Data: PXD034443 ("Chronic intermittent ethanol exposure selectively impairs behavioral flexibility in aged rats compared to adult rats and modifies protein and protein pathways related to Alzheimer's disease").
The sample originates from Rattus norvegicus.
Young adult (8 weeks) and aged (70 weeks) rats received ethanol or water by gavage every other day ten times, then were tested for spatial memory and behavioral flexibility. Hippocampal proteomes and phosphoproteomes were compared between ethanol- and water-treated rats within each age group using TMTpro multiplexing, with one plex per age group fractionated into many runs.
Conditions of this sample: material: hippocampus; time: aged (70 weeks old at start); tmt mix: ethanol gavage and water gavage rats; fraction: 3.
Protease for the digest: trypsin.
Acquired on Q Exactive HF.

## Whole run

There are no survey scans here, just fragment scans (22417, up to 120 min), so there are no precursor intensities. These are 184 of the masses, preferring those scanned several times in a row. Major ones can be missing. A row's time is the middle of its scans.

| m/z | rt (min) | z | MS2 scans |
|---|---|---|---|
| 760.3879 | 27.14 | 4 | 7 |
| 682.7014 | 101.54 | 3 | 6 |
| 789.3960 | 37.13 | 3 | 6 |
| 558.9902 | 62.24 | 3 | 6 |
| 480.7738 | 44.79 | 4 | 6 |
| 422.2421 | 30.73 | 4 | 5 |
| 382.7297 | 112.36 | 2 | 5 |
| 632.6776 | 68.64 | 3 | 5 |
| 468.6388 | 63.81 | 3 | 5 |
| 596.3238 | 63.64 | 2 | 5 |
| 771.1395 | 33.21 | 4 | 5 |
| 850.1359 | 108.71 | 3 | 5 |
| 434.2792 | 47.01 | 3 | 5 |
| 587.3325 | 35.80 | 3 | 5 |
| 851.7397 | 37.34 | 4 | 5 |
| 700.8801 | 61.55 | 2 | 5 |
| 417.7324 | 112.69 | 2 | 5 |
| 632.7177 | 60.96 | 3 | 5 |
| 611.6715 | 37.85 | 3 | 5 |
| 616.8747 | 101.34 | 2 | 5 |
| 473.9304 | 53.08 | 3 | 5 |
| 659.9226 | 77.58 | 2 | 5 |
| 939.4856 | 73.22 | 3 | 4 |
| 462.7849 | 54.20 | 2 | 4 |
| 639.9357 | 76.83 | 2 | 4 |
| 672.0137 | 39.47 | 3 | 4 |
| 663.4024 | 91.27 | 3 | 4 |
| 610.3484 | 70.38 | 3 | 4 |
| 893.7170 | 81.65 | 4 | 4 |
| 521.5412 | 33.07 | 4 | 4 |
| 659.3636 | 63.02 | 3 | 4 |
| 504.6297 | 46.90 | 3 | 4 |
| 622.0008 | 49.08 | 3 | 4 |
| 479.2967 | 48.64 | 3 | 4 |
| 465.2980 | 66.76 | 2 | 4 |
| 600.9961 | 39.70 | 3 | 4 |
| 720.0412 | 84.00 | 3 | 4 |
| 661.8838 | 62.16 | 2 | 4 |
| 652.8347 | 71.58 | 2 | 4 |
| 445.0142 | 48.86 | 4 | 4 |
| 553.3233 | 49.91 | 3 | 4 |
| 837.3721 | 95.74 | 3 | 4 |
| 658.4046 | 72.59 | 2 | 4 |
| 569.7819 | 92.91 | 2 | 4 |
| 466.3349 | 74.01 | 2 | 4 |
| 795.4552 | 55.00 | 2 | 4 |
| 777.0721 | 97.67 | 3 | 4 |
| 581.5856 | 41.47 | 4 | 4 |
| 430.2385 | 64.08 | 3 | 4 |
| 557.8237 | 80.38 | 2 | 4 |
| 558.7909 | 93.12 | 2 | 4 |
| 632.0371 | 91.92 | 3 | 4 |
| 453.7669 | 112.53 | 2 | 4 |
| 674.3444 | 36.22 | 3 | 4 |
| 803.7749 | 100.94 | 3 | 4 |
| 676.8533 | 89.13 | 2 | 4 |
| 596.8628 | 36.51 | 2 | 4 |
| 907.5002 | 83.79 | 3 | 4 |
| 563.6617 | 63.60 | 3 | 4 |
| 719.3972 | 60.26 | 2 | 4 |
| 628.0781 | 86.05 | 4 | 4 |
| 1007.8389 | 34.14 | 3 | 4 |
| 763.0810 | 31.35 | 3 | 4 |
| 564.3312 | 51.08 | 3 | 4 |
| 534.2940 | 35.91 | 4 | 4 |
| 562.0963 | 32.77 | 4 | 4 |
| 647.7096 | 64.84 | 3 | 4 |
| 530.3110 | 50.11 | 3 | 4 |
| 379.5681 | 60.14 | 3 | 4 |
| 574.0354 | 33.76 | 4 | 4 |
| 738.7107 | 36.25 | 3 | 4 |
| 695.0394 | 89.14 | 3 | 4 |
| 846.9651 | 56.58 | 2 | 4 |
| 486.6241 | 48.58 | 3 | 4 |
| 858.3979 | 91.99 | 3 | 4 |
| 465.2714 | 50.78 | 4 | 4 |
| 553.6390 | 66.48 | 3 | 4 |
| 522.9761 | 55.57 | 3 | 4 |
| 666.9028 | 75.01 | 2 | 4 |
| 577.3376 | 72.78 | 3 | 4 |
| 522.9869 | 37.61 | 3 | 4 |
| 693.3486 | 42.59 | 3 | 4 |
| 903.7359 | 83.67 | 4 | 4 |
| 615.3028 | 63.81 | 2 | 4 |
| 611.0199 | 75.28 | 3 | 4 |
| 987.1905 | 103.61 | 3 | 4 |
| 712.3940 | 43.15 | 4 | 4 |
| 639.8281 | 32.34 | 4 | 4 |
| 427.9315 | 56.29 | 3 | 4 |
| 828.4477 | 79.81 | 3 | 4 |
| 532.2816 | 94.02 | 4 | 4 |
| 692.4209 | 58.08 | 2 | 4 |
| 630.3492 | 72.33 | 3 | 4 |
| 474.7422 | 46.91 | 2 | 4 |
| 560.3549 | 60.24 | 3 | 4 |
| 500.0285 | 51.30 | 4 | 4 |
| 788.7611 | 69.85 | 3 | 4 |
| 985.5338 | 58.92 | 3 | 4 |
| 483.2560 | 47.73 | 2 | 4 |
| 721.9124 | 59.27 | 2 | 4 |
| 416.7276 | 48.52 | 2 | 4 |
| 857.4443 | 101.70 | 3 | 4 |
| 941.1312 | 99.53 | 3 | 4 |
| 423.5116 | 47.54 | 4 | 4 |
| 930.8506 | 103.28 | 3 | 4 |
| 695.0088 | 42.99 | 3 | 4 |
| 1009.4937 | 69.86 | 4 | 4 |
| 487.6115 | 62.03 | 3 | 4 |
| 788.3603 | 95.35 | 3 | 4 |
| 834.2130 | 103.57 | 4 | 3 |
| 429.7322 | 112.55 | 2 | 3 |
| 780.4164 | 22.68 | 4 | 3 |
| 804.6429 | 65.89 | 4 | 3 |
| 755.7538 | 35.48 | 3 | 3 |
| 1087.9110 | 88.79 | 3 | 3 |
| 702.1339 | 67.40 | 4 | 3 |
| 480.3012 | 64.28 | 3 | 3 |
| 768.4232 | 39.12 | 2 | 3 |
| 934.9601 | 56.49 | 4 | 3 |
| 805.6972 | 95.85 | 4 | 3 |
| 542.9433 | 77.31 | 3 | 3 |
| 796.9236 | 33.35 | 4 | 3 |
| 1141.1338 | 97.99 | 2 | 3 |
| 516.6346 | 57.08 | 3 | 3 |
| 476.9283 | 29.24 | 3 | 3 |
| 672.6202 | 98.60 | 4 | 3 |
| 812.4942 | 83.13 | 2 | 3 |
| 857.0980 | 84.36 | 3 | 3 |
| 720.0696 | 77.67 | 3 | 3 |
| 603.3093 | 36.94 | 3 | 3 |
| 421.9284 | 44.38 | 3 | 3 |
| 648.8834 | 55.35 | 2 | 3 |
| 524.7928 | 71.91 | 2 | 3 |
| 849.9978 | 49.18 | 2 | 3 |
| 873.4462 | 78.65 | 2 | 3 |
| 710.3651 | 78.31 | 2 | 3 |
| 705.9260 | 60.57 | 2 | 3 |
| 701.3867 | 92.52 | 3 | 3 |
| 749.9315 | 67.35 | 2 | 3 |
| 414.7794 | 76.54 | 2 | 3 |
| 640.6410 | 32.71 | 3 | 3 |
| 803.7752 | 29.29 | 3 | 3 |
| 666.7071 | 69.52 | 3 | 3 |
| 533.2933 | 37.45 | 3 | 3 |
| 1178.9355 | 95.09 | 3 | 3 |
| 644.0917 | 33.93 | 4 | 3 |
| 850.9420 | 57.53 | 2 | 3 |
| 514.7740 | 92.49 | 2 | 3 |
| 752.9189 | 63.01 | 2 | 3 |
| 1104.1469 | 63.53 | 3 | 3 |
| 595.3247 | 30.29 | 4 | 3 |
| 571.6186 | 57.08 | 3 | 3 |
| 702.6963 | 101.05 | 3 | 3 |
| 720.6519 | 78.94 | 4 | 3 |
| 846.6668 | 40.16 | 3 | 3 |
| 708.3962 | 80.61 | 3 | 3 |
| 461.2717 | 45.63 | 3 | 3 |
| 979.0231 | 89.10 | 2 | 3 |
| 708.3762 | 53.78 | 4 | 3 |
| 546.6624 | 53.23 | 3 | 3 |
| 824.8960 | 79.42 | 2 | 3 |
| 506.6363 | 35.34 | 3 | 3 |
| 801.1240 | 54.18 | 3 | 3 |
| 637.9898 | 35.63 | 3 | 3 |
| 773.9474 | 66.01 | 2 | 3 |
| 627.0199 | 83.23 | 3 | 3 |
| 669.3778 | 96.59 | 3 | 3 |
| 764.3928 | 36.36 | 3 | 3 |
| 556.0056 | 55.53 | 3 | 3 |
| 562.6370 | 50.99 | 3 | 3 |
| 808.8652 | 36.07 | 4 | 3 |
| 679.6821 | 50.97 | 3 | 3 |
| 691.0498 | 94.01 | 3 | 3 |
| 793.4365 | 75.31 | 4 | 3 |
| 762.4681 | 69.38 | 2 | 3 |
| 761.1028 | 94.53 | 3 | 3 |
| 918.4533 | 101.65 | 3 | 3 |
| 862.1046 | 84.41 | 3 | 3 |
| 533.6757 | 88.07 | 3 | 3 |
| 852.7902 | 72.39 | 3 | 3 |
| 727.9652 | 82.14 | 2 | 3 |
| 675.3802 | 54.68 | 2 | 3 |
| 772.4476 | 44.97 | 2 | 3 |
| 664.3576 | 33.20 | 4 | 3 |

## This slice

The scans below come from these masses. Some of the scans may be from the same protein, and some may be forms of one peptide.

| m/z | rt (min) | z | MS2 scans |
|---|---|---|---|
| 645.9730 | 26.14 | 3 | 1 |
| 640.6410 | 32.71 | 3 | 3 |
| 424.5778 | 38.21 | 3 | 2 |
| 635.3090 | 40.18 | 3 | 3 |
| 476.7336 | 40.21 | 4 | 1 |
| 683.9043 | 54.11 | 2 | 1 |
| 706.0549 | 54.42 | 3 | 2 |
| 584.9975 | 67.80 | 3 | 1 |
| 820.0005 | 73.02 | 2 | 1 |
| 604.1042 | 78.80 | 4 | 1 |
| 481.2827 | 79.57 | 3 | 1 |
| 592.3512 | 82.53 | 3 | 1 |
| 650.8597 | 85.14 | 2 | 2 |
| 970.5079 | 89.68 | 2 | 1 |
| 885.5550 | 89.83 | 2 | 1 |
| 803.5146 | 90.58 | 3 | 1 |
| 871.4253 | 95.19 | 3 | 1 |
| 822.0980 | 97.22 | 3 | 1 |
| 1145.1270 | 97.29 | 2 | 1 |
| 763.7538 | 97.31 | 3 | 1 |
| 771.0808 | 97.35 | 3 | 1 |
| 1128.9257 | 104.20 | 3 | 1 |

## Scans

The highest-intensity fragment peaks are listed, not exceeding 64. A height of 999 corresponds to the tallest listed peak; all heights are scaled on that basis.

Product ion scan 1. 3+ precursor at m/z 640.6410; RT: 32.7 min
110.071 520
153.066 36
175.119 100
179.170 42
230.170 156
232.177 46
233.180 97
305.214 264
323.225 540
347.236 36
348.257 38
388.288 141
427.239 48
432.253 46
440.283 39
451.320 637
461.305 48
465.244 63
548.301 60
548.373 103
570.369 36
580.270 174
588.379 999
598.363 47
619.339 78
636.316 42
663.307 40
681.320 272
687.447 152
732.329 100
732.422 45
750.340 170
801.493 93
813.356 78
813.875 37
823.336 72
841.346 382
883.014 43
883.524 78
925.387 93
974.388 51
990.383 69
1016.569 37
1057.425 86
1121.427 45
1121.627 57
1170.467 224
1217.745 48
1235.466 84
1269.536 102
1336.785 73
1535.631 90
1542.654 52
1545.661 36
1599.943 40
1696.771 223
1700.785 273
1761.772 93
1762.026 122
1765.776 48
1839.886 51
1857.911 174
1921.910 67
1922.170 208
What each peak is:
  451.320 y1
  588.379 y2
  687.447 y3
  801.493 y4
  465.244 b1
  580.270 b2
  681.320 b3
  841.346 b4
  570.369 y2-H2O
  663.307 b3-H2O
  823.336 b4-H2O
  813.356 a4
  110.071 imm H
  305.214 tag ion
Proposed sequence: [TMTpro]-C[Carbamidomethyl]DTC[Carbamidomethyl]MM[Oxidation]NVHK[TMTpro]
ID confidence: 0.60
Alternative assignments: [TMTpro]-C[Carbamidomethyl]DTC[Carbamidomethyl]M[Oxidation]MNVHK[TMTpro] (0.35)
Localization is not certain.
Source protein: Protein kinase C beta type (Prkcb, P68403)

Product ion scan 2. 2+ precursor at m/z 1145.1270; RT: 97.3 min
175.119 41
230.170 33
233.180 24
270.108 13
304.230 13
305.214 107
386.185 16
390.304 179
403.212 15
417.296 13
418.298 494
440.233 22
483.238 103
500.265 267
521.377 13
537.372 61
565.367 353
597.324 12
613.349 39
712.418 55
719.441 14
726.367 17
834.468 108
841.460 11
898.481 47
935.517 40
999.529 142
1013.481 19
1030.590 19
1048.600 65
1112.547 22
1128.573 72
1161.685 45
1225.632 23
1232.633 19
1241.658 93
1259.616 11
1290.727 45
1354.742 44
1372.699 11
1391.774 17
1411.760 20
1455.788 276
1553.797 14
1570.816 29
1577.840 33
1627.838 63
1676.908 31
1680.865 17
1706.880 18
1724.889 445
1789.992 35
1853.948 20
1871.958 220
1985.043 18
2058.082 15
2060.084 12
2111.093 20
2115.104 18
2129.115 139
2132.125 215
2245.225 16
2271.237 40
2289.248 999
What each peak is:
  175.119 y1
  403.212 y3
  500.265 y4
  613.349 y5
  712.418 y6
  841.460 y7
  898.481 y8
  999.529 y9
  1128.573 y10
  1241.658 y11
  1354.742 y12
  1455.788 y13
  1570.816 y14
  1627.838 y15
  1724.889 y16
  1871.958 y17
  418.298 b1
  565.367 b2
  719.441 b4
  834.468 b5
  935.517 b6
  1048.600 b7
  1161.685 b8
  1290.727 b9
  1391.774 b10
  1577.840 b12
  1676.908 b13
  1789.992 b14
  386.185 y3-NH3
  483.238 y4-NH3
  1553.797 y14-NH3
  1706.880 y16-H2O
  1853.948 y17-H2O
  1030.590 b7-H2O
  390.304 a1
  537.372 a2
  2289.248 precursor
  270.108 internal-PGD
  597.324 internal-PGDTIL
  305.214 tag ion
Proposed sequence: [TMTpro]-IFPGDTILETGEVIPPMR
ID confidence: 0.99
Alternative assignments: none in contention
Source protein: NADH dehydrogenase [ubiquinone] 1 beta subcomplex subunit 6 (Ndufb6, A6IIR1)

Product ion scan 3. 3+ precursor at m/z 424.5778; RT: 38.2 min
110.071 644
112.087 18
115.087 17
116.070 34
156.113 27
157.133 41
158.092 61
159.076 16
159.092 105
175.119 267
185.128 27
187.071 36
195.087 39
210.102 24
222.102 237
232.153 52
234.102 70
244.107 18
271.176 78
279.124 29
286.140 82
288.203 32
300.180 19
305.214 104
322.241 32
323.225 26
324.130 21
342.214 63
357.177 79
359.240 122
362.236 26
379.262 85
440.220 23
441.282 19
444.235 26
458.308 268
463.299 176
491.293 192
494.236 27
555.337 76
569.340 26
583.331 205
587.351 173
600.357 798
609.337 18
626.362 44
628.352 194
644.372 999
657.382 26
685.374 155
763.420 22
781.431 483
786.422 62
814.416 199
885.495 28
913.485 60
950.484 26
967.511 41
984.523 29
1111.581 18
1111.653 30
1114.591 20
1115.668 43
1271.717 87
What each peak is:
  175.119 y1
  288.203 y2
  359.240 y3
  458.308 y4
  587.351 y5
  644.372 y6
  781.431 y7
  491.293 b1
  628.352 b2
  685.374 b3
  814.416 b4
  913.485 b5
  984.523 b6
  158.092 y1-NH3
  271.176 y2-NH3
  342.214 y3-NH3
  441.282 y4-NH3
  569.340 y5-H2O
  626.362 y6-H2O
  763.420 y7-H2O
  463.299 a1
  600.357 a2
  657.382 a3
  786.422 a4
  885.495 a5
  1271.717 precursor
  157.133 internal-AI-CO
  159.076 internal-GE-CO
  185.128 internal-AI
  187.071 internal-GE
  195.087 internal-HG
  286.140 internal-GEV
  324.130 internal-HGE
  357.177 internal-GEVA
  110.071 imm H
  112.087 imm R-NH3
  159.092 imm W
  305.214 tag ion
Proposed sequence: [TMTpro]-WHGEVAIR
ID confidence: 0.99
Alternative assignments: none in contention
Source protein: Kinase suppressor of ras 1 (Ksr1, A0A8I6AAT0)

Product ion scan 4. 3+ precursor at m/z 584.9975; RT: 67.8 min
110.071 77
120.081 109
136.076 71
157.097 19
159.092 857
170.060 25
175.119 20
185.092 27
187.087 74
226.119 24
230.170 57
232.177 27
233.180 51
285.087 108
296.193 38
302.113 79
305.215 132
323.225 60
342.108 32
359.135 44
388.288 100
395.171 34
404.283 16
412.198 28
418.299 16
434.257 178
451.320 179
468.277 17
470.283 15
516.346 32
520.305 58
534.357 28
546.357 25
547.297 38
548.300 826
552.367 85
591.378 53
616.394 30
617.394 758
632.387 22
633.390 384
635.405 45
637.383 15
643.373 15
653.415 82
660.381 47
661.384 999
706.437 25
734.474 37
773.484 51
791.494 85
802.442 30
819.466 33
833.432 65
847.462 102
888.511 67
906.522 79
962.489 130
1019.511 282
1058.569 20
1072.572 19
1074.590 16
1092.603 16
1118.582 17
What each peak is:
  451.320 y1
  552.367 y2
  635.405 y3
  734.474 y4
  791.494 y5
  906.522 y6
  1092.603 y7
  434.257 b1
  548.300 b2
  661.384 b3
  847.462 b4
  962.489 b5
  1019.511 b6
  1118.582 b7
  534.357 y2-H2O
  617.394 y3-H2O
  773.484 y5-H2O
  888.511 y6-H2O
  1074.590 y7-H2O
  643.373 b3-H2O
  520.305 a2
  633.390 a3
  819.466 a4
  157.097 internal-GV
  185.092 internal-T[Dehydrated]T
  302.113 internal-WD
  359.135 internal-WDG
  159.092 imm W
  305.215 tag ion
Proposed sequence: [TMTpro]-ENIWDGVT[Dehydrated]TK[TMTpro]
ID confidence: 0.65
Alternative assignments: [TMTpro]-ENIWDGVTT[Dehydrated]K[TMTpro] (0.20)
Localization is not certain.
Source protein: Protein kinase C beta type (Prkcb, P68403)

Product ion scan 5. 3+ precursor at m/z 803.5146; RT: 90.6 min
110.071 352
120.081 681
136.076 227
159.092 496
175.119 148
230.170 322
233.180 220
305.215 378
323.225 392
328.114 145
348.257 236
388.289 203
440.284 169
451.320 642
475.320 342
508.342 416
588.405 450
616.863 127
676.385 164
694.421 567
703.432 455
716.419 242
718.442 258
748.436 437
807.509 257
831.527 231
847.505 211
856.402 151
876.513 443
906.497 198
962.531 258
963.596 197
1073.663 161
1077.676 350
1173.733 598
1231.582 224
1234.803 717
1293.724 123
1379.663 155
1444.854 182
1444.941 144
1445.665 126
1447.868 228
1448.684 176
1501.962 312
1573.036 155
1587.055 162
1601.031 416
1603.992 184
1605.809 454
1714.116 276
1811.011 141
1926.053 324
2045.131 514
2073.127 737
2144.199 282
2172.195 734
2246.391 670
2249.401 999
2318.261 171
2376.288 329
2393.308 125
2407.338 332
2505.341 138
What each peak is: none
Proposed sequence: not identified

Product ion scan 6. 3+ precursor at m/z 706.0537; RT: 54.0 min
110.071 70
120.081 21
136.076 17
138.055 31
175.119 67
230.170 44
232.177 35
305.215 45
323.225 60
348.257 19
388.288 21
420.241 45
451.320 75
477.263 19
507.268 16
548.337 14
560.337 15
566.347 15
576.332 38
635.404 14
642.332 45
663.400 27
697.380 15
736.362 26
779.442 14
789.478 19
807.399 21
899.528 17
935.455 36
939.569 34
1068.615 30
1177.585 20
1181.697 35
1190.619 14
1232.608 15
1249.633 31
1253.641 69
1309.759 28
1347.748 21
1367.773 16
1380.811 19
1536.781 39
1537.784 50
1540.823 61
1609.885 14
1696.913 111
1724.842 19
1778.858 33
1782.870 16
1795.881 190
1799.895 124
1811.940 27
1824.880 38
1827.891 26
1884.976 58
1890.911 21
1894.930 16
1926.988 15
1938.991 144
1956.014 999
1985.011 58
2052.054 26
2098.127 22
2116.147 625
What each peak is:
  175.119 y1
  507.268 y4
  939.569 y5
  1068.615 y6
  1181.697 y7
  1309.759 y8
  1540.823 y10
  1696.913 y12
  420.241 b1
  477.263 b2
  576.332 b3
  736.362 b4
  807.399 b5
  935.455 b6
  1177.585 b8
  1609.885 b9
  548.337 a3
  2116.147 precursor
  120.081 imm F
  305.215 tag ion
Proposed sequence: [TMTpro]-DGVC[Carbamidomethyl]AQIEK[TMTpro]NFAR
ID confidence: 0.99
Alternative assignments: none in contention
Source protein: CaM kinase-like vesicle-associated protein (Camkv, Q63092)

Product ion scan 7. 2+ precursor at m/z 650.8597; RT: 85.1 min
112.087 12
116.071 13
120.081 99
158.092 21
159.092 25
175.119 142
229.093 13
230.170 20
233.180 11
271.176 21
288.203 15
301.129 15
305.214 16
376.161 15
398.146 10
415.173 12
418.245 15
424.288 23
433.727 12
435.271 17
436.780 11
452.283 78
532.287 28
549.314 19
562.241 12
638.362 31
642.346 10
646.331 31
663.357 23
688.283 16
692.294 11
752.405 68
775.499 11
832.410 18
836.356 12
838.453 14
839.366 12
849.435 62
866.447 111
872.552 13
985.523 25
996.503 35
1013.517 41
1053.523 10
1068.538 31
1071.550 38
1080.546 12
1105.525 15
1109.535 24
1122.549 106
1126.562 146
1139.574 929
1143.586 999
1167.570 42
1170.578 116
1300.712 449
What each peak is:
  175.119 y1
  288.203 y2
  435.271 y3
  549.314 y4
  663.357 y5
  849.435 y6
  452.283 b1
  638.362 b2
  752.405 b3
  866.447 b4
  1013.517 b5
  158.092 y1-NH3
  271.176 y2-NH3
  418.245 y3-NH3
  532.287 y4-NH3
  646.331 y5-NH3
  832.410 y6-NH3
  424.288 a1
  838.453 a4
  985.523 a5
  642.346 precursor-NH3++
  1300.712 precursor
  376.161 internal-NNF
  415.173 internal-WNN
  562.241 internal-WNNF
  112.087 imm R-NH3
  120.081 imm F
  159.092 imm W
  305.214 tag ion
Proposed sequence: [TMTpro]-FWNNFLR
ID confidence: 0.99
Alternative assignments: none in contention
Source protein: NADH dehydrogenase [ubiquinone] 1 beta subcomplex subunit 6 (Ndufb6, A6IIR1)

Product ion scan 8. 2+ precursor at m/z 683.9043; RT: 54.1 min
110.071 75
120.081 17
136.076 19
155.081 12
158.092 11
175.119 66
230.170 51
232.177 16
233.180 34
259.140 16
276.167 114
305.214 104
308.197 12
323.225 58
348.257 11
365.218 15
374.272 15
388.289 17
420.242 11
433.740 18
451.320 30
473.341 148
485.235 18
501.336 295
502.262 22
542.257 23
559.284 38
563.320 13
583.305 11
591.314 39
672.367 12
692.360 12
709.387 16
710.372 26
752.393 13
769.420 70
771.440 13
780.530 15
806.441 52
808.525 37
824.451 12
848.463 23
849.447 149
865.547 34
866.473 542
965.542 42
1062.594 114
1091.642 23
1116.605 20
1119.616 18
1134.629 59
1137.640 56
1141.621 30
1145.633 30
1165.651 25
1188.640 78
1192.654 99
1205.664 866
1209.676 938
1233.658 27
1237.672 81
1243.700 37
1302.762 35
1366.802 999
What each peak is:
  175.119 y1
  276.167 y2
  502.262 y4
  559.284 y5
  672.367 y6
  769.420 y7
  866.473 y8
  433.740 y8++
  965.542 y9
  501.336 b2
  808.525 b5
  865.547 b6
  1091.642 b8
  158.092 y1-NH3
  259.140 y2-NH3
  485.235 y4-NH3
  542.257 y5-NH3
  752.393 y7-NH3
  848.463 y8-H2O
  849.447 y8-NH3
  374.272 a1
  473.341 a2
  780.530 a5
  1366.802 precursor
  308.197 internal-PPL
  365.218 internal-PPLG
  591.314 internal-PPLGPE
  305.214 tag ion
Proposed sequence: [TMTpro]-PVPPLGPETR
ID confidence: 0.99
Alternative assignments: none in contention
Source protein: Ral GTPase-activating protein subunit beta (Ralgapb, P86410)

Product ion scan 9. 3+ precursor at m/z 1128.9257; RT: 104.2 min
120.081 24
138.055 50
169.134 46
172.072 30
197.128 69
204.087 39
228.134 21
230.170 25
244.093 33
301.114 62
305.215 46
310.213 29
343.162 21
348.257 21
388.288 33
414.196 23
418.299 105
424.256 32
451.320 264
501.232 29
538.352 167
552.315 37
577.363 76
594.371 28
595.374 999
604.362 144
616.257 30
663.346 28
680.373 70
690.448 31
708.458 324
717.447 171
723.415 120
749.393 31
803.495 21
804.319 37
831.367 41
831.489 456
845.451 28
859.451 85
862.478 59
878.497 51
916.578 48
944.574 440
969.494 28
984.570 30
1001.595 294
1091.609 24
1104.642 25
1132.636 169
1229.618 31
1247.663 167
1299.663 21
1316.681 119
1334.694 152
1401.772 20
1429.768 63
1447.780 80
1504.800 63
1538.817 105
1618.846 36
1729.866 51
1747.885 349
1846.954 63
What each peak is:
  451.320 y1
  538.352 y2
  595.374 y3
  708.458 y4
  859.451 y5
  1229.618 y8
  1538.817 y11
  969.494 y15++
  418.299 b1
  604.362 b3
  717.447 b4
  831.489 b5
  944.574 b6
  1001.595 b7
  1132.636 b8
  1247.663 b9
  1334.694 b10
  1447.780 b11
  1504.800 b12
  1618.846 b13
  1747.885 b14
  1846.954 b15
  577.363 y3-H2O
  690.448 y4-H2O
  984.570 b7-NH3
  1316.681 b10-H2O
  1429.768 b11-H2O
  1729.866 b14-H2O
  803.495 a5
  916.578 a6
  1104.642 a8
  169.134 internal-VP-CO
  172.072 internal-GN
  197.128 internal-VP
  228.134 internal-LN
  244.093 internal-NE
  301.114 internal-GNE
  310.213 internal-PVL
  343.162 internal-NEV
  414.196 internal-GELN
  424.256 internal-PVLN
  552.315 internal-PVLNQ
  680.373 internal-PVLNQQ
  305.215 tag ion
Proposed sequence: [TMTpro]-LGELNIGMDSLGNEVPVLNQQC[Trioxidation]LGSK[TMTpro]
ID confidence: 0.90
Alternative assignments: none in contention
Source protein: WD repeat domain 47 (Wdr47, G3V9M3)

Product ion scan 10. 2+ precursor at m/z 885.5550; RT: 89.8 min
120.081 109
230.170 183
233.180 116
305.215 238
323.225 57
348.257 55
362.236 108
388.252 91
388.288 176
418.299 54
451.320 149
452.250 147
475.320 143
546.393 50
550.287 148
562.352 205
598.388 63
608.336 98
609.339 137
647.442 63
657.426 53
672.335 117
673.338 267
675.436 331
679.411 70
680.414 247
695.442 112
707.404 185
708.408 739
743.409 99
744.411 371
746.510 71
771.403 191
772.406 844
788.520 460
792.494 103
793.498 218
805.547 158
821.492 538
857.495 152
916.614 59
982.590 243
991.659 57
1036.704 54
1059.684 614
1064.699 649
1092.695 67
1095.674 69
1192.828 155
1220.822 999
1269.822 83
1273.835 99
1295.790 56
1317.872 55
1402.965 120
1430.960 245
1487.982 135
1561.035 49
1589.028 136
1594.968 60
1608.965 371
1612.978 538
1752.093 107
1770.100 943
What each peak is:
  550.287 y5
  982.590 y6
  1095.674 y7
  1295.790 y9
  362.236 b1
  475.320 b2
  562.352 b3
  675.436 b4
  788.520 b5
  1220.822 b6
  1317.872 b7
  1430.960 b8
  1487.982 b9
  1589.028 b10
  657.426 b4-H2O
  647.442 a4
  1192.828 a6
  1402.965 a8
  1561.035 a10
  1770.100 precursor
  746.510 internal-SLLK[TMTpro]
  305.215 tag ion
Proposed sequence: [TMTpro]-GLSLLK[TMTpro]PLGTY
ID confidence: 0.99
Alternative assignments: none in contention
Source protein: Vesicle amine transport 1-like (Vat1l, M0R3N4)

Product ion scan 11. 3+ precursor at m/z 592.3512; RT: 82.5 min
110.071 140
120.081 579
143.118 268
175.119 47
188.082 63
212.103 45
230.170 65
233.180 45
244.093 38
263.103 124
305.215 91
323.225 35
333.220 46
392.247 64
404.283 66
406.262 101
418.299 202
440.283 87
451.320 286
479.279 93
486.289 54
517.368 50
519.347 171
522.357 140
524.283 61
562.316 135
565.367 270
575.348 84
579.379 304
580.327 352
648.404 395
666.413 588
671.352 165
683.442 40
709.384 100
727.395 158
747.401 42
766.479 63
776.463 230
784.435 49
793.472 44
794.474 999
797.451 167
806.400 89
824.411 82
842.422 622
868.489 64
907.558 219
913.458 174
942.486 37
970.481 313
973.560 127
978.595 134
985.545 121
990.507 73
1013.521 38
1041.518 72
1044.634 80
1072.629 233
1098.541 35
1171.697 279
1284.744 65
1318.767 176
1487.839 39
What each peak is:
  451.320 y1
  522.357 y2
  579.379 y3
  797.451 y5
  868.489 y6
  418.299 b1
  565.367 b2
  666.413 b3
  794.474 b4
  907.558 b5
  978.595 b6
  648.404 b3-H2O
  776.463 b4-H2O
  766.479 a4
  120.081 imm F
  305.215 tag ion
Proposed sequence: [TMTpro]-LFTQLAMSGAK[TMTpro]
ID confidence: 0.99
Alternative assignments: none in contention
Source protein: R3H domain containing 2 (R3hdm2, A0A0G2K4E8)

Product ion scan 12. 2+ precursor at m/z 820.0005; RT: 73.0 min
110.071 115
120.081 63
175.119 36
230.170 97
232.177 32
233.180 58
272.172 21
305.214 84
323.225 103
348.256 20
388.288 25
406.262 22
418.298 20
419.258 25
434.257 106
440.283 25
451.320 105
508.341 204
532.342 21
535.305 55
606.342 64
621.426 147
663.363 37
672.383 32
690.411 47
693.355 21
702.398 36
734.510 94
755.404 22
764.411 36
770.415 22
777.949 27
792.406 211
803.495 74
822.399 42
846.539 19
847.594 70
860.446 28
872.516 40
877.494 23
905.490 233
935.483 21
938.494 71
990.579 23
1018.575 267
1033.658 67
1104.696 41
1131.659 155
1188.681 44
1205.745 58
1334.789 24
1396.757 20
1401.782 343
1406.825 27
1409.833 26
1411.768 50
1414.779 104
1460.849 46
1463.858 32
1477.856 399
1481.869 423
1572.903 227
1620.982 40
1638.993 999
What each peak is:
  451.320 y1
  508.341 y2
  621.426 y3
  734.510 y4
  847.594 y5
  1033.658 y7
  1104.696 y8
  1205.745 y9
  434.257 b1
  535.305 b2
  606.342 b3
  663.363 b4
  792.406 b5
  905.490 b6
  1018.575 b7
  1131.659 b8
  1188.681 b9
  406.262 a1
  764.411 a5
  877.494 a6
  990.579 a7
  1638.993 precursor
  305.214 tag ion
Proposed sequence: [TMTpro]-ETAGELLLGK[TMTpro]
ID confidence: 0.99
Alternative assignments: none in contention
Source protein: Lysosomal-trafficking regulator (Lyst, A0A8I6B436)

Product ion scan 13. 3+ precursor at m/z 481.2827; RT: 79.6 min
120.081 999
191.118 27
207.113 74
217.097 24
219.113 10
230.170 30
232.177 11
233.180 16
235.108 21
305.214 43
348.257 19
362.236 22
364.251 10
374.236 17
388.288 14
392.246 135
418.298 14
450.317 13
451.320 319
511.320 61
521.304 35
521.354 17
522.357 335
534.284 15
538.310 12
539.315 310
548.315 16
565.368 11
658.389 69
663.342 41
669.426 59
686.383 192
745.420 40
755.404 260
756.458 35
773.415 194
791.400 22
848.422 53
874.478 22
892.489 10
What each peak is:
  451.320 y1
  522.357 y2
  669.426 y3
  756.458 y4
  392.246 b1
  539.315 b2
  686.383 b3
  773.415 b4
  521.304 b2-H2O
  755.404 b4-H2O
  364.251 a1
  511.320 a2
  658.389 a3
  745.420 a4
  191.118 internal-FA-CO
  207.113 internal-FS-CO
  217.097 internal-FS-H2O
  219.113 internal-FA
  235.108 internal-FS
  120.081 imm F
  305.214 tag ion
Proposed sequence: [TMTpro]-SFFSFAK[TMTpro]
ID confidence: 0.99
Alternative assignments: none in contention
Source protein: Vesicle amine transport 1-like (Vat1l, M0R3N4)

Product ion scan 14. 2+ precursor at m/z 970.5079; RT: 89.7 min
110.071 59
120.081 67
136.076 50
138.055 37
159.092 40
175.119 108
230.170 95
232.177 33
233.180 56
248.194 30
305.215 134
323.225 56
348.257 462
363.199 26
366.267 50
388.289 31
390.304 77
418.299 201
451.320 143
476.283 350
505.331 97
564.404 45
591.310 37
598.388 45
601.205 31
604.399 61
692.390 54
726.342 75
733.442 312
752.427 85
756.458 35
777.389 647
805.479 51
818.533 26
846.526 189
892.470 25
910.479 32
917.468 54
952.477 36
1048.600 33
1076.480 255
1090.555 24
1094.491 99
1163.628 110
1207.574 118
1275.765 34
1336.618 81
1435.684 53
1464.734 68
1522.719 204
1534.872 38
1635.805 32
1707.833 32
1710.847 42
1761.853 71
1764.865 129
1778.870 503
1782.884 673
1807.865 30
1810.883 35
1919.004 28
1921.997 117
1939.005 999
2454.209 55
What each peak is:
  175.119 y1
  363.199 y3
  476.283 y4
  591.310 y5
  777.389 y6
  1094.491 y8
  1207.574 y9
  1336.618 y10
  1435.684 y11
  1522.719 y12
  418.299 b1
  505.331 b2
  604.399 b3
  733.442 b4
  846.526 b5
  1048.600 b6
  1163.628 b7
  1464.734 b9
  1076.480 y8-H2O
  390.304 a1
  818.533 a5
  159.092 imm W
  305.215 tag ion
Proposed sequence: [TMTpro]-LSVEIW[Oxidation]DWDLTSR
ID confidence: 0.90
Alternative assignments: none in contention
Source protein: Protein kinase C beta type (Prkcb, P68403)

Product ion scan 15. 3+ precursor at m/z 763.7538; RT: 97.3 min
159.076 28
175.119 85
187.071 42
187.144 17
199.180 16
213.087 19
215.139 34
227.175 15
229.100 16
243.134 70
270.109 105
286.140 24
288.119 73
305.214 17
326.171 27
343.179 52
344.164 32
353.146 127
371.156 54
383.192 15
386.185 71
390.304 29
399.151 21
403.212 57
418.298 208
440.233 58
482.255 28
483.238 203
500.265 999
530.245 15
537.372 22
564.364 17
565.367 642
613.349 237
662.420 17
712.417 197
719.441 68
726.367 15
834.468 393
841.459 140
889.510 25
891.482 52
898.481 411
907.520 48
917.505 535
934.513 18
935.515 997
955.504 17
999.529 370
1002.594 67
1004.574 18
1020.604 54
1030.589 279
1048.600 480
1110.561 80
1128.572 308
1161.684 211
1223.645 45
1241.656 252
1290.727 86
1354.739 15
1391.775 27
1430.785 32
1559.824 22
Same neutral mass as scan 2, in a different charge state and at about the same time. Shared peaks include that scan's y5, y6, y7, y8, y9, y10, y11 and y12.
What each peak is:
  175.119 y1
  403.212 y3
  500.265 y4
  613.349 y5
  712.417 y6
  841.459 y7
  898.481 y8
  999.529 y9
  1128.572 y10
  1241.656 y11
  1354.739 y12
  418.298 b1
  565.367 b2
  662.420 b3
  719.441 b4
  834.468 b5
  935.515 b6
  1048.600 b7
  1161.684 b8
  1290.727 b9
  1391.775 b10
  386.185 y3-NH3
  482.255 y4-H2O
  483.238 y4-NH3
  1110.561 y10-H2O
  1223.645 y11-H2O
  917.505 b6-H2O
  1030.589 b7-H2O
  1430.785 b11-H2O
  1559.824 b12-H2O
  390.304 a1
  537.372 a2
  907.520 a6
  1020.604 a7
  159.076 internal-TG
  187.071 internal-GE
  187.144 internal-TI-CO
  199.180 internal-IL-CO
  215.139 internal-TI
  227.175 internal-IL
  229.100 internal-PM
  243.134 internal-LE
  270.109 internal-PGD
  286.140 internal-GEV
  288.119 internal-ETG
  371.156 internal-PGDT
  305.214 tag ion
Proposed sequence: [TMTpro]-IFPGDTILETGEVIPPMR
ID confidence: 0.99
Alternative assignments: none in contention
Source protein: NADH dehydrogenase [ubiquinone] 1 beta subcomplex subunit 6 (Ndufb6, A6IIR1)

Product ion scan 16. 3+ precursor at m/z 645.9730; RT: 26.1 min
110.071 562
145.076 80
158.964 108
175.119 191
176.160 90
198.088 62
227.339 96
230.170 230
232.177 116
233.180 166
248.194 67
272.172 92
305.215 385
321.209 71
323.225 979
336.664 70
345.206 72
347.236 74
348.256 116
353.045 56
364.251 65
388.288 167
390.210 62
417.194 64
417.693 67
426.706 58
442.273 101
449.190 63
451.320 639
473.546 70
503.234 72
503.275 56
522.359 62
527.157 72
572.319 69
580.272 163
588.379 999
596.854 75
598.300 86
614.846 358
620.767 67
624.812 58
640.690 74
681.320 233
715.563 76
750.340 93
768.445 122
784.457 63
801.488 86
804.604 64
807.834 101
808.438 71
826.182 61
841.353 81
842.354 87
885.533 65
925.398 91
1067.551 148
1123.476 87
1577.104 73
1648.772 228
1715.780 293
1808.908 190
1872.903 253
What each peak is:
  451.320 y1
  588.379 y2
  801.488 y4
  580.272 b2
  681.320 b3
  841.353 b4
  784.457 y4-NH3
  110.071 imm H
  305.215 tag ion
  842.354 b4 isotope
Proposed sequence: [TMTpro]-C[Carbamidomethyl]DTC[Carbamidomethyl]M[Oxidation]M[Oxidation]NVHK[TMTpro]
ID confidence: 0.99
Alternative assignments: none in contention
Source protein: Protein kinase C beta type (Prkcb, P68403)

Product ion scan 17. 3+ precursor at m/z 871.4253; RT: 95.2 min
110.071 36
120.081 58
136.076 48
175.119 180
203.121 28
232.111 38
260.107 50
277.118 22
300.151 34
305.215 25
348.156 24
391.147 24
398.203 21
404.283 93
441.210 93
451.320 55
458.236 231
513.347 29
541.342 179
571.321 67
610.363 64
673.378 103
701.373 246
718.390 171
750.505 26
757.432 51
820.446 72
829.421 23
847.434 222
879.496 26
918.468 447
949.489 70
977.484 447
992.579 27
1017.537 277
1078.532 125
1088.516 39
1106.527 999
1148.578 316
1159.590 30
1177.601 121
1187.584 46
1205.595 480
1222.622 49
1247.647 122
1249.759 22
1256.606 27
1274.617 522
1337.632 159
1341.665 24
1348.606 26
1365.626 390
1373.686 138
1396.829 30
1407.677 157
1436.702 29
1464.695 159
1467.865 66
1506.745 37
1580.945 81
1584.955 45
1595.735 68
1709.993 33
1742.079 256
What each peak is:
  175.119 y1
  458.236 y4
  571.321 y5
  718.390 y6
  847.434 y7
  918.468 y8
  1017.537 y9
  1148.578 y10
  1247.647 y11
  1407.677 y12
  1506.745 y13
  404.283 b1
  541.342 b2
  701.373 b3
  977.484 b5
  1106.527 b6
  1205.595 b7
  1365.626 b8
  1464.695 b9
  1595.735 b10
  441.210 y4-NH3
  829.421 y7-H2O
  1088.516 b6-H2O
  1187.584 b7-H2O
  513.347 a2
  673.378 a3
  949.489 a5
  1078.532 a6
  1177.601 a7
  1337.632 a8
  1436.702 a9
  232.111 internal-VC[Carbamidomethyl]-CO
  260.107 internal-VC[Carbamidomethyl]
  277.118 internal-FE
  348.156 internal-AEF
  391.147 internal-C[Carbamidomethyl]VM
  110.071 imm H
  120.081 imm F
  305.215 tag ion
Proposed sequence: [TMTpro]-VHC[Carbamidomethyl]FEEVC[Carbamidomethyl]VMVAEFIPADR
ID confidence: 0.99
Alternative assignments: none in contention
Source protein: WD repeat domain 47 (Wdr47, G3V9M3)

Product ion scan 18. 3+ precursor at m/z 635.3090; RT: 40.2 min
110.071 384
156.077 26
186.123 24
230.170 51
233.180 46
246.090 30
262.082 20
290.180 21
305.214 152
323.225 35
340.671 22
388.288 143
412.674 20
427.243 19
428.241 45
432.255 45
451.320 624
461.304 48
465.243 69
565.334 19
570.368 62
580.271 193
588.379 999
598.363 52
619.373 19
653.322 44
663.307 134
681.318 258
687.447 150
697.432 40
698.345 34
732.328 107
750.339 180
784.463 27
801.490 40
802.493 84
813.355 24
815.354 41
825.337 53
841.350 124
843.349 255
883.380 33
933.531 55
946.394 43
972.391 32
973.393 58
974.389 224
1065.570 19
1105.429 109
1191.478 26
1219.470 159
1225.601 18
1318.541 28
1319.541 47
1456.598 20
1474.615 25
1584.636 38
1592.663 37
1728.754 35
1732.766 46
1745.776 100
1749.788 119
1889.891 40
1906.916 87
Against scan 16, the neutral mass is about 31.99 Da lighter. Recurring here: scan 16's b2, b3, b4, y1, y2 and y4.
What each peak is:
  451.320 y1
  588.379 y2
  687.447 y3
  801.490 y4
  465.243 b1
  580.271 b2
  681.318 b3
  841.350 b4
  972.391 b5
  570.368 y2-H2O
  784.463 y4-NH3
  663.307 b3-H2O
  653.322 a3
  813.355 a4
  246.090 internal-MN
  110.071 imm H
  305.214 tag ion
Proposed sequence: [TMTpro]-C[Carbamidomethyl]DTC[Carbamidomethyl]MMNVHK[TMTpro]
ID confidence: 0.99
Alternative assignments: none in contention
Source protein: Protein kinase C beta type (Prkcb, P68403)

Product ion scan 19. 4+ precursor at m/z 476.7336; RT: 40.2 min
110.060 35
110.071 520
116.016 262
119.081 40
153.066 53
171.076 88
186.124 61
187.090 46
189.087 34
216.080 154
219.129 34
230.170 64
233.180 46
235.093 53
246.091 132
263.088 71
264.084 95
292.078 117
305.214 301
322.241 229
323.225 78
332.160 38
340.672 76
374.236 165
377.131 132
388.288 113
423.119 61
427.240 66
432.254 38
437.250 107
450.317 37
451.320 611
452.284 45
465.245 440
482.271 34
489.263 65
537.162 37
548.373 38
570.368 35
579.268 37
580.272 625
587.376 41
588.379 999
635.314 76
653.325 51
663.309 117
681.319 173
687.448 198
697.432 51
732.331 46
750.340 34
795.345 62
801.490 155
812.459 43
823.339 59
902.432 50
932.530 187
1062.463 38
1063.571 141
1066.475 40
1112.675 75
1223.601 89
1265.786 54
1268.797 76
The same neutral mass as scan 18, at another charge and at about the same time. The peaks in common include scan 18's b1, b2, b3, y1, y2, y3 and y4.
What each peak is:
  451.320 y1
  588.379 y2
  687.448 y3
  801.490 y4
  932.530 y5
  1063.571 y6
  1223.601 y7
  465.245 b1
  580.272 b2
  681.319 b3
  570.368 y2-H2O
  663.309 b3-H2O
  823.339 b4-H2O
  437.250 a1
  653.325 a3
  635.314 precursor+++
  235.093 internal-MM-CO
  246.091 internal-MN
  263.088 internal-MM
  264.084 internal-C[Carbamidomethyl]M-CO
  292.078 internal-C[Carbamidomethyl]M
  377.131 internal-MMN
  423.119 internal-C[Carbamidomethyl]MM
  537.162 internal-C[Carbamidomethyl]MMN
  110.071 imm H
  305.214 tag ion
Proposed sequence: [TMTpro]-C[Carbamidomethyl]DTC[Carbamidomethyl]MMNVHK[TMTpro]
ID confidence: 0.99
Alternative assignments: none in contention
Source protein: Protein kinase C beta type (Prkcb, P68403)

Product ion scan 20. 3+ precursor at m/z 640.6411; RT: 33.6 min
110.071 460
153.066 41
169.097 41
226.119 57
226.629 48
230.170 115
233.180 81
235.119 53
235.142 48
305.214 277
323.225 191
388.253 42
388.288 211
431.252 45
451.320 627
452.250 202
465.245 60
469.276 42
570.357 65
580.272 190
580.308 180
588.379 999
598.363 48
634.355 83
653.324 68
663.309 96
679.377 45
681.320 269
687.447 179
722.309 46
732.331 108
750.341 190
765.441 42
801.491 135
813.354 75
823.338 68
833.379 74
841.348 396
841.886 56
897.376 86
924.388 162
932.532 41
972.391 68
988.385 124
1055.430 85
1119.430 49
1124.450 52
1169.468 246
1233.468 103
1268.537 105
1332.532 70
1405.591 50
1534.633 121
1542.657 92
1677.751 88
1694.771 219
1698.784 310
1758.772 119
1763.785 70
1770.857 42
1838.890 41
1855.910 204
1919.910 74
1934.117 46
Against scan 16, the neutral mass is about 16.00 Da lighter. The peaks in common include that scan's b2, b3, b4, y1, y2 and y4.
What each peak is:
  451.320 y1
  588.379 y2
  687.447 y3
  801.491 y4
  932.532 y5
  465.245 b1
  580.272 b2
  681.320 b3
  841.348 b4
  988.385 b5
  1119.430 b6
  1233.468 b7
  1332.532 b8
  663.309 b3-H2O
  823.338 b4-H2O
  924.388 b5-CH4SO
  1055.430 b6-CH4SO
  1169.468 b7-CH4SO
  1268.537 b8-CH4SO
  1405.591 b9-CH4SO
  653.324 a3
  813.354 a4
  1919.910 precursor
  110.071 imm H
  305.214 tag ion
Proposed sequence: [TMTpro]-C[Carbamidomethyl]DTC[Carbamidomethyl]M[Oxidation]MNVHK[TMTpro]
ID confidence: 0.95
Alternative assignments: none in contention
Source protein: Protein kinase C beta type (Prkcb, P68403)

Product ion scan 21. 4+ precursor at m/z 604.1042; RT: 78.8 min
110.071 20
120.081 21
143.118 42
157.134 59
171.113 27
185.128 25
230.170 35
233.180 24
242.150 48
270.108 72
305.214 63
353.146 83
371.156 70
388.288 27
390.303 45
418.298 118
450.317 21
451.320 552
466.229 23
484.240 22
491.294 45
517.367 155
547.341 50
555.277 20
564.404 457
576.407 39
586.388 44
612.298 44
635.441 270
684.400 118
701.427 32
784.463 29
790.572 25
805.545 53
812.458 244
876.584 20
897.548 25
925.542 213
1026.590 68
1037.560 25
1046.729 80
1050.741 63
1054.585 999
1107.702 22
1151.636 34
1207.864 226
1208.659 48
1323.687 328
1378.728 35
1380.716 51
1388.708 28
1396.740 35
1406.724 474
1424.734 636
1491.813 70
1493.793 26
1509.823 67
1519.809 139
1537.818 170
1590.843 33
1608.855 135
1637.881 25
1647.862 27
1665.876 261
What each peak is:
  451.320 y1
  564.404 y2
  635.441 y3
  805.545 y5
  876.584 y6
  418.298 b1
  547.341 b2
  684.400 b3
  812.458 b4
  925.542 b5
  1054.585 b6
  1151.636 b7
  1208.659 b8
  1323.687 b9
  1424.734 b10
  1537.818 b11
  1608.855 b12
  1665.876 b13
  1037.560 b6-NH3
  1406.724 b10-H2O
  1519.809 b11-H2O
  1590.843 b12-H2O
  1647.862 b13-H2O
  390.303 a1
  784.463 a4
  897.548 a5
  1026.590 a6
  1396.740 a10
  1509.823 a11
  1637.881 a13
  143.118 internal-GL-CO
  157.134 internal-LA-CO
  171.113 internal-GL
  185.128 internal-LA
  242.150 internal-QL
  270.108 internal-PGD
  371.156 internal-PGDT
  484.240 internal-PGDTL
  555.277 internal-PGDTLA
  110.071 imm H
  305.214 tag ion
Proposed sequence: [TMTpro]-LEHQLEPGDTLAGLALK[TMTpro]
ID confidence: 0.99
Alternative assignments: none in contention
Source protein: LysM and putative peptidoglycan-binding domain-containing protein 1 (Lysmd1, Q5HZA4)

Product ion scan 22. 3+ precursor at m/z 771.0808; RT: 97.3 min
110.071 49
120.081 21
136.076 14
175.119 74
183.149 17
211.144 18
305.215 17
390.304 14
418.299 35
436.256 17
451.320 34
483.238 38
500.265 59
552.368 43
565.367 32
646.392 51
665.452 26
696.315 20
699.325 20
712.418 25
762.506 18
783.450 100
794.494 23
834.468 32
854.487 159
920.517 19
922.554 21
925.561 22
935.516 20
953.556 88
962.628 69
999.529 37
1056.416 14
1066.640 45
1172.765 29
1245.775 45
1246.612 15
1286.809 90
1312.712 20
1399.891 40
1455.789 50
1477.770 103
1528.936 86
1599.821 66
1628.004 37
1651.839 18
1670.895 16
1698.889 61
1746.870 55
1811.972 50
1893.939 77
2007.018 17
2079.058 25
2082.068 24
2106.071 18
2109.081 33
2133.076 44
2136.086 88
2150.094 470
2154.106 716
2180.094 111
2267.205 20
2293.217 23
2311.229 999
Relative to scan 15, this peptide measures about 21.98 Da heavier. Shared peaks include scan 15's b1, b2, b5, b6, y1, y4, y6 and y9. Shifted by that mass: that scan's b9 to 1312.712.
What each peak is:
  175.119 y1
  500.265 y4
  712.418 y6
  999.529 y9
  1477.770 y13
  1746.870 y16
  1893.939 y17
  418.299 b1
  565.367 b2
  834.468 b5
  935.516 b6
  1312.712 b9
  1599.821 b12
  1698.889 b13
  1811.972 b14
  483.238 y4-NH3
  1246.612 y11-NH3
  390.304 a1
  1670.895 a13
  2311.229 precursor
  120.081 imm F
  305.215 tag ion
Proposed sequence: [TMTpro]-IFPGDTILETGEVIPPMR with a sodium ion in place of a proton (+21.982 Da) (unlocalised)
ID confidence: 0.90
Alternative assignments: none in contention
Source protein: NADH dehydrogenase [ubiquinone] 1 beta subcomplex subunit 6 (Ndufb6, A6IIR1)

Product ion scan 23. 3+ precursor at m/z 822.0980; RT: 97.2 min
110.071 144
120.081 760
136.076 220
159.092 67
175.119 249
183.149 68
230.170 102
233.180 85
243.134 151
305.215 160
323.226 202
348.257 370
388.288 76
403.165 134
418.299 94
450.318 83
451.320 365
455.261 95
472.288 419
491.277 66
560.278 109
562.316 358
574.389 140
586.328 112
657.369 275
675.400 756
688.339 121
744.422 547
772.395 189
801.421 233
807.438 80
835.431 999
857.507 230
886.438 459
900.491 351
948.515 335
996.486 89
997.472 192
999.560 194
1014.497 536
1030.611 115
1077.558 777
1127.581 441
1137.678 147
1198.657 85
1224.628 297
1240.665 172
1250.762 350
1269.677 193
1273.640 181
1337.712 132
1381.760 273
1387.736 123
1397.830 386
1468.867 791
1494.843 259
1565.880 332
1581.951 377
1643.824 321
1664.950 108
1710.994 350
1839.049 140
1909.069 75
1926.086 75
What each peak is:
  175.119 y1
  472.288 y4
  586.328 y5
  657.369 y6
  772.395 y7
  886.438 y8
  1014.497 y9
  1127.581 y10
  1240.665 y11
  1387.736 y12
  491.277 b2
  562.316 b3
  675.400 b4
  835.431 b5
  948.515 b6
  1077.558 b7
  1224.628 b8
  1337.712 b9
  455.261 y4-NH3
  996.486 y9-H2O
  997.472 y9-NH3
  807.438 a5
  243.134 internal-LE
  403.165 internal-C[Carbamidomethyl]LE
  120.081 imm F
  305.215 tag ion
Proposed sequence: [TMTpro]-DAALC[Carbamidomethyl]LEFLLQNDANPSIR
ID confidence: 0.99
Alternative assignments: none in contention
Source protein: Uncharacterized protein RGD1561893_predicted (RGD1561893_predicted, A6IP01)

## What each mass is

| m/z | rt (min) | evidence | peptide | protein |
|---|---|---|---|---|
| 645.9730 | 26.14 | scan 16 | [TMTpro]-C[Carbamidomethyl]DTC[Carbamidomethyl]M[Oxidation]M[Oxidation]NVHK[TMTpro] | Prkcb |
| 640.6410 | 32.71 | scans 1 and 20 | [TMTpro]-C[Carbamidomethyl]DTC[Carbamidomethyl]M[Oxidation]MNVHK[TMTpro] | Prkcb |
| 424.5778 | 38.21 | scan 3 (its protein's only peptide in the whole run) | [TMTpro]-WHGEVAIR | Ksr1 (rests on one peptide) |
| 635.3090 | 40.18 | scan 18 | [TMTpro]-C[Carbamidomethyl]DTC[Carbamidomethyl]MMNVHK[TMTpro] | Prkcb |
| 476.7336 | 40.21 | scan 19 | [TMTpro]-C[Carbamidomethyl]DTC[Carbamidomethyl]MMNVHK[TMTpro] | Prkcb |
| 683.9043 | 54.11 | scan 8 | [TMTpro]-PVPPLGPETR | Ralgapb |
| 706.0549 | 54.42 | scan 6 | [TMTpro]-DGVC[Carbamidomethyl]AQIEK[TMTpro]NFAR | Camkv |
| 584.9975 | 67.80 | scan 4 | [TMTpro]-ENIWDGVT[Dehydrated]TK[TMTpro] (site uncertain) | Prkcb |
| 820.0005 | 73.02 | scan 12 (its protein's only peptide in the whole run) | [TMTpro]-ETAGELLLGK[TMTpro] | Lyst (rests on one peptide) |
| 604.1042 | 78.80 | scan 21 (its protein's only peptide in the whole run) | [TMTpro]-LEHQLEPGDTLAGLALK[TMTpro] | Lysmd1 (rests on one peptide) |
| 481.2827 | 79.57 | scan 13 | [TMTpro]-SFFSFAK[TMTpro] | Vat1l |
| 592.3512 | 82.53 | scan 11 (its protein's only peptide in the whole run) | [TMTpro]-LFTQLAMSGAK[TMTpro] | R3hdm2 (rests on one peptide) |
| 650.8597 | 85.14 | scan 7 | [TMTpro]-FWNNFLR | Ndufb6 |
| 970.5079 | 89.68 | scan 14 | [TMTpro]-LSVEIW[Oxidation]DWDLTSR | Prkcb |
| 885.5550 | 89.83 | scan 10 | [TMTpro]-GLSLLK[TMTpro]PLGTY | Vat1l |
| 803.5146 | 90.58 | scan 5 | unlabelled | - |
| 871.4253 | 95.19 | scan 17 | [TMTpro]-VHC[Carbamidomethyl]FEEVC[Carbamidomethyl]VMVAEFIPADR | Wdr47 |
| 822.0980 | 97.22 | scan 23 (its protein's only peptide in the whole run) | [TMTpro]-DAALC[Carbamidomethyl]LEFLLQNDANPSIR | Uncharacterized protein RGD1561893_predicted (A6IP01) (rests on one peptide) |
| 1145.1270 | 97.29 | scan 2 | [TMTpro]-IFPGDTILETGEVIPPMR | Ndufb6 |
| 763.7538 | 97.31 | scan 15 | [TMTpro]-IFPGDTILETGEVIPPMR | Ndufb6 |
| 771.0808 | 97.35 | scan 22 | [TMTpro]-IFPGDTILETGEVIPPMR with a sodium ion in place of a proton (+21.982 Da) (unlocalised) | Ndufb6 |
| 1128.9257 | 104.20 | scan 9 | [TMTpro]-LGELNIGMDSLGNEVPVLNQQC[Trioxidation]LGSK[TMTpro] | Wdr47 |

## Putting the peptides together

- Scans 1, 4, 14, 16, 18, 19 and 20: 3 peptides of Protein kinase C beta type (Prkcb, P68403). These scans cover residues 132-141, 240-252 and 490-499 of its 671 residues.
- Scans 2, 7, 15 and 22: 2 peptides of NADH dehydrogenase [ubiquinone] 1 beta subcomplex subunit 6 (Ndufb6, A6IIR1). These scans cover residues 46-52 and 104-121 of its 128 residues.
- Scans 9 and 17: 2 peptides of WD repeat domain 47 (Wdr47, G3V9M3). These scans cover residues 169-187 and 492-517 of its 928 residues.
- Scans 10 and 13: 2 peptides of Vesicle amine transport 1-like (Vat1l, M0R3N4). These scans cover residues 260-270 and 285-291 of its 417 residues.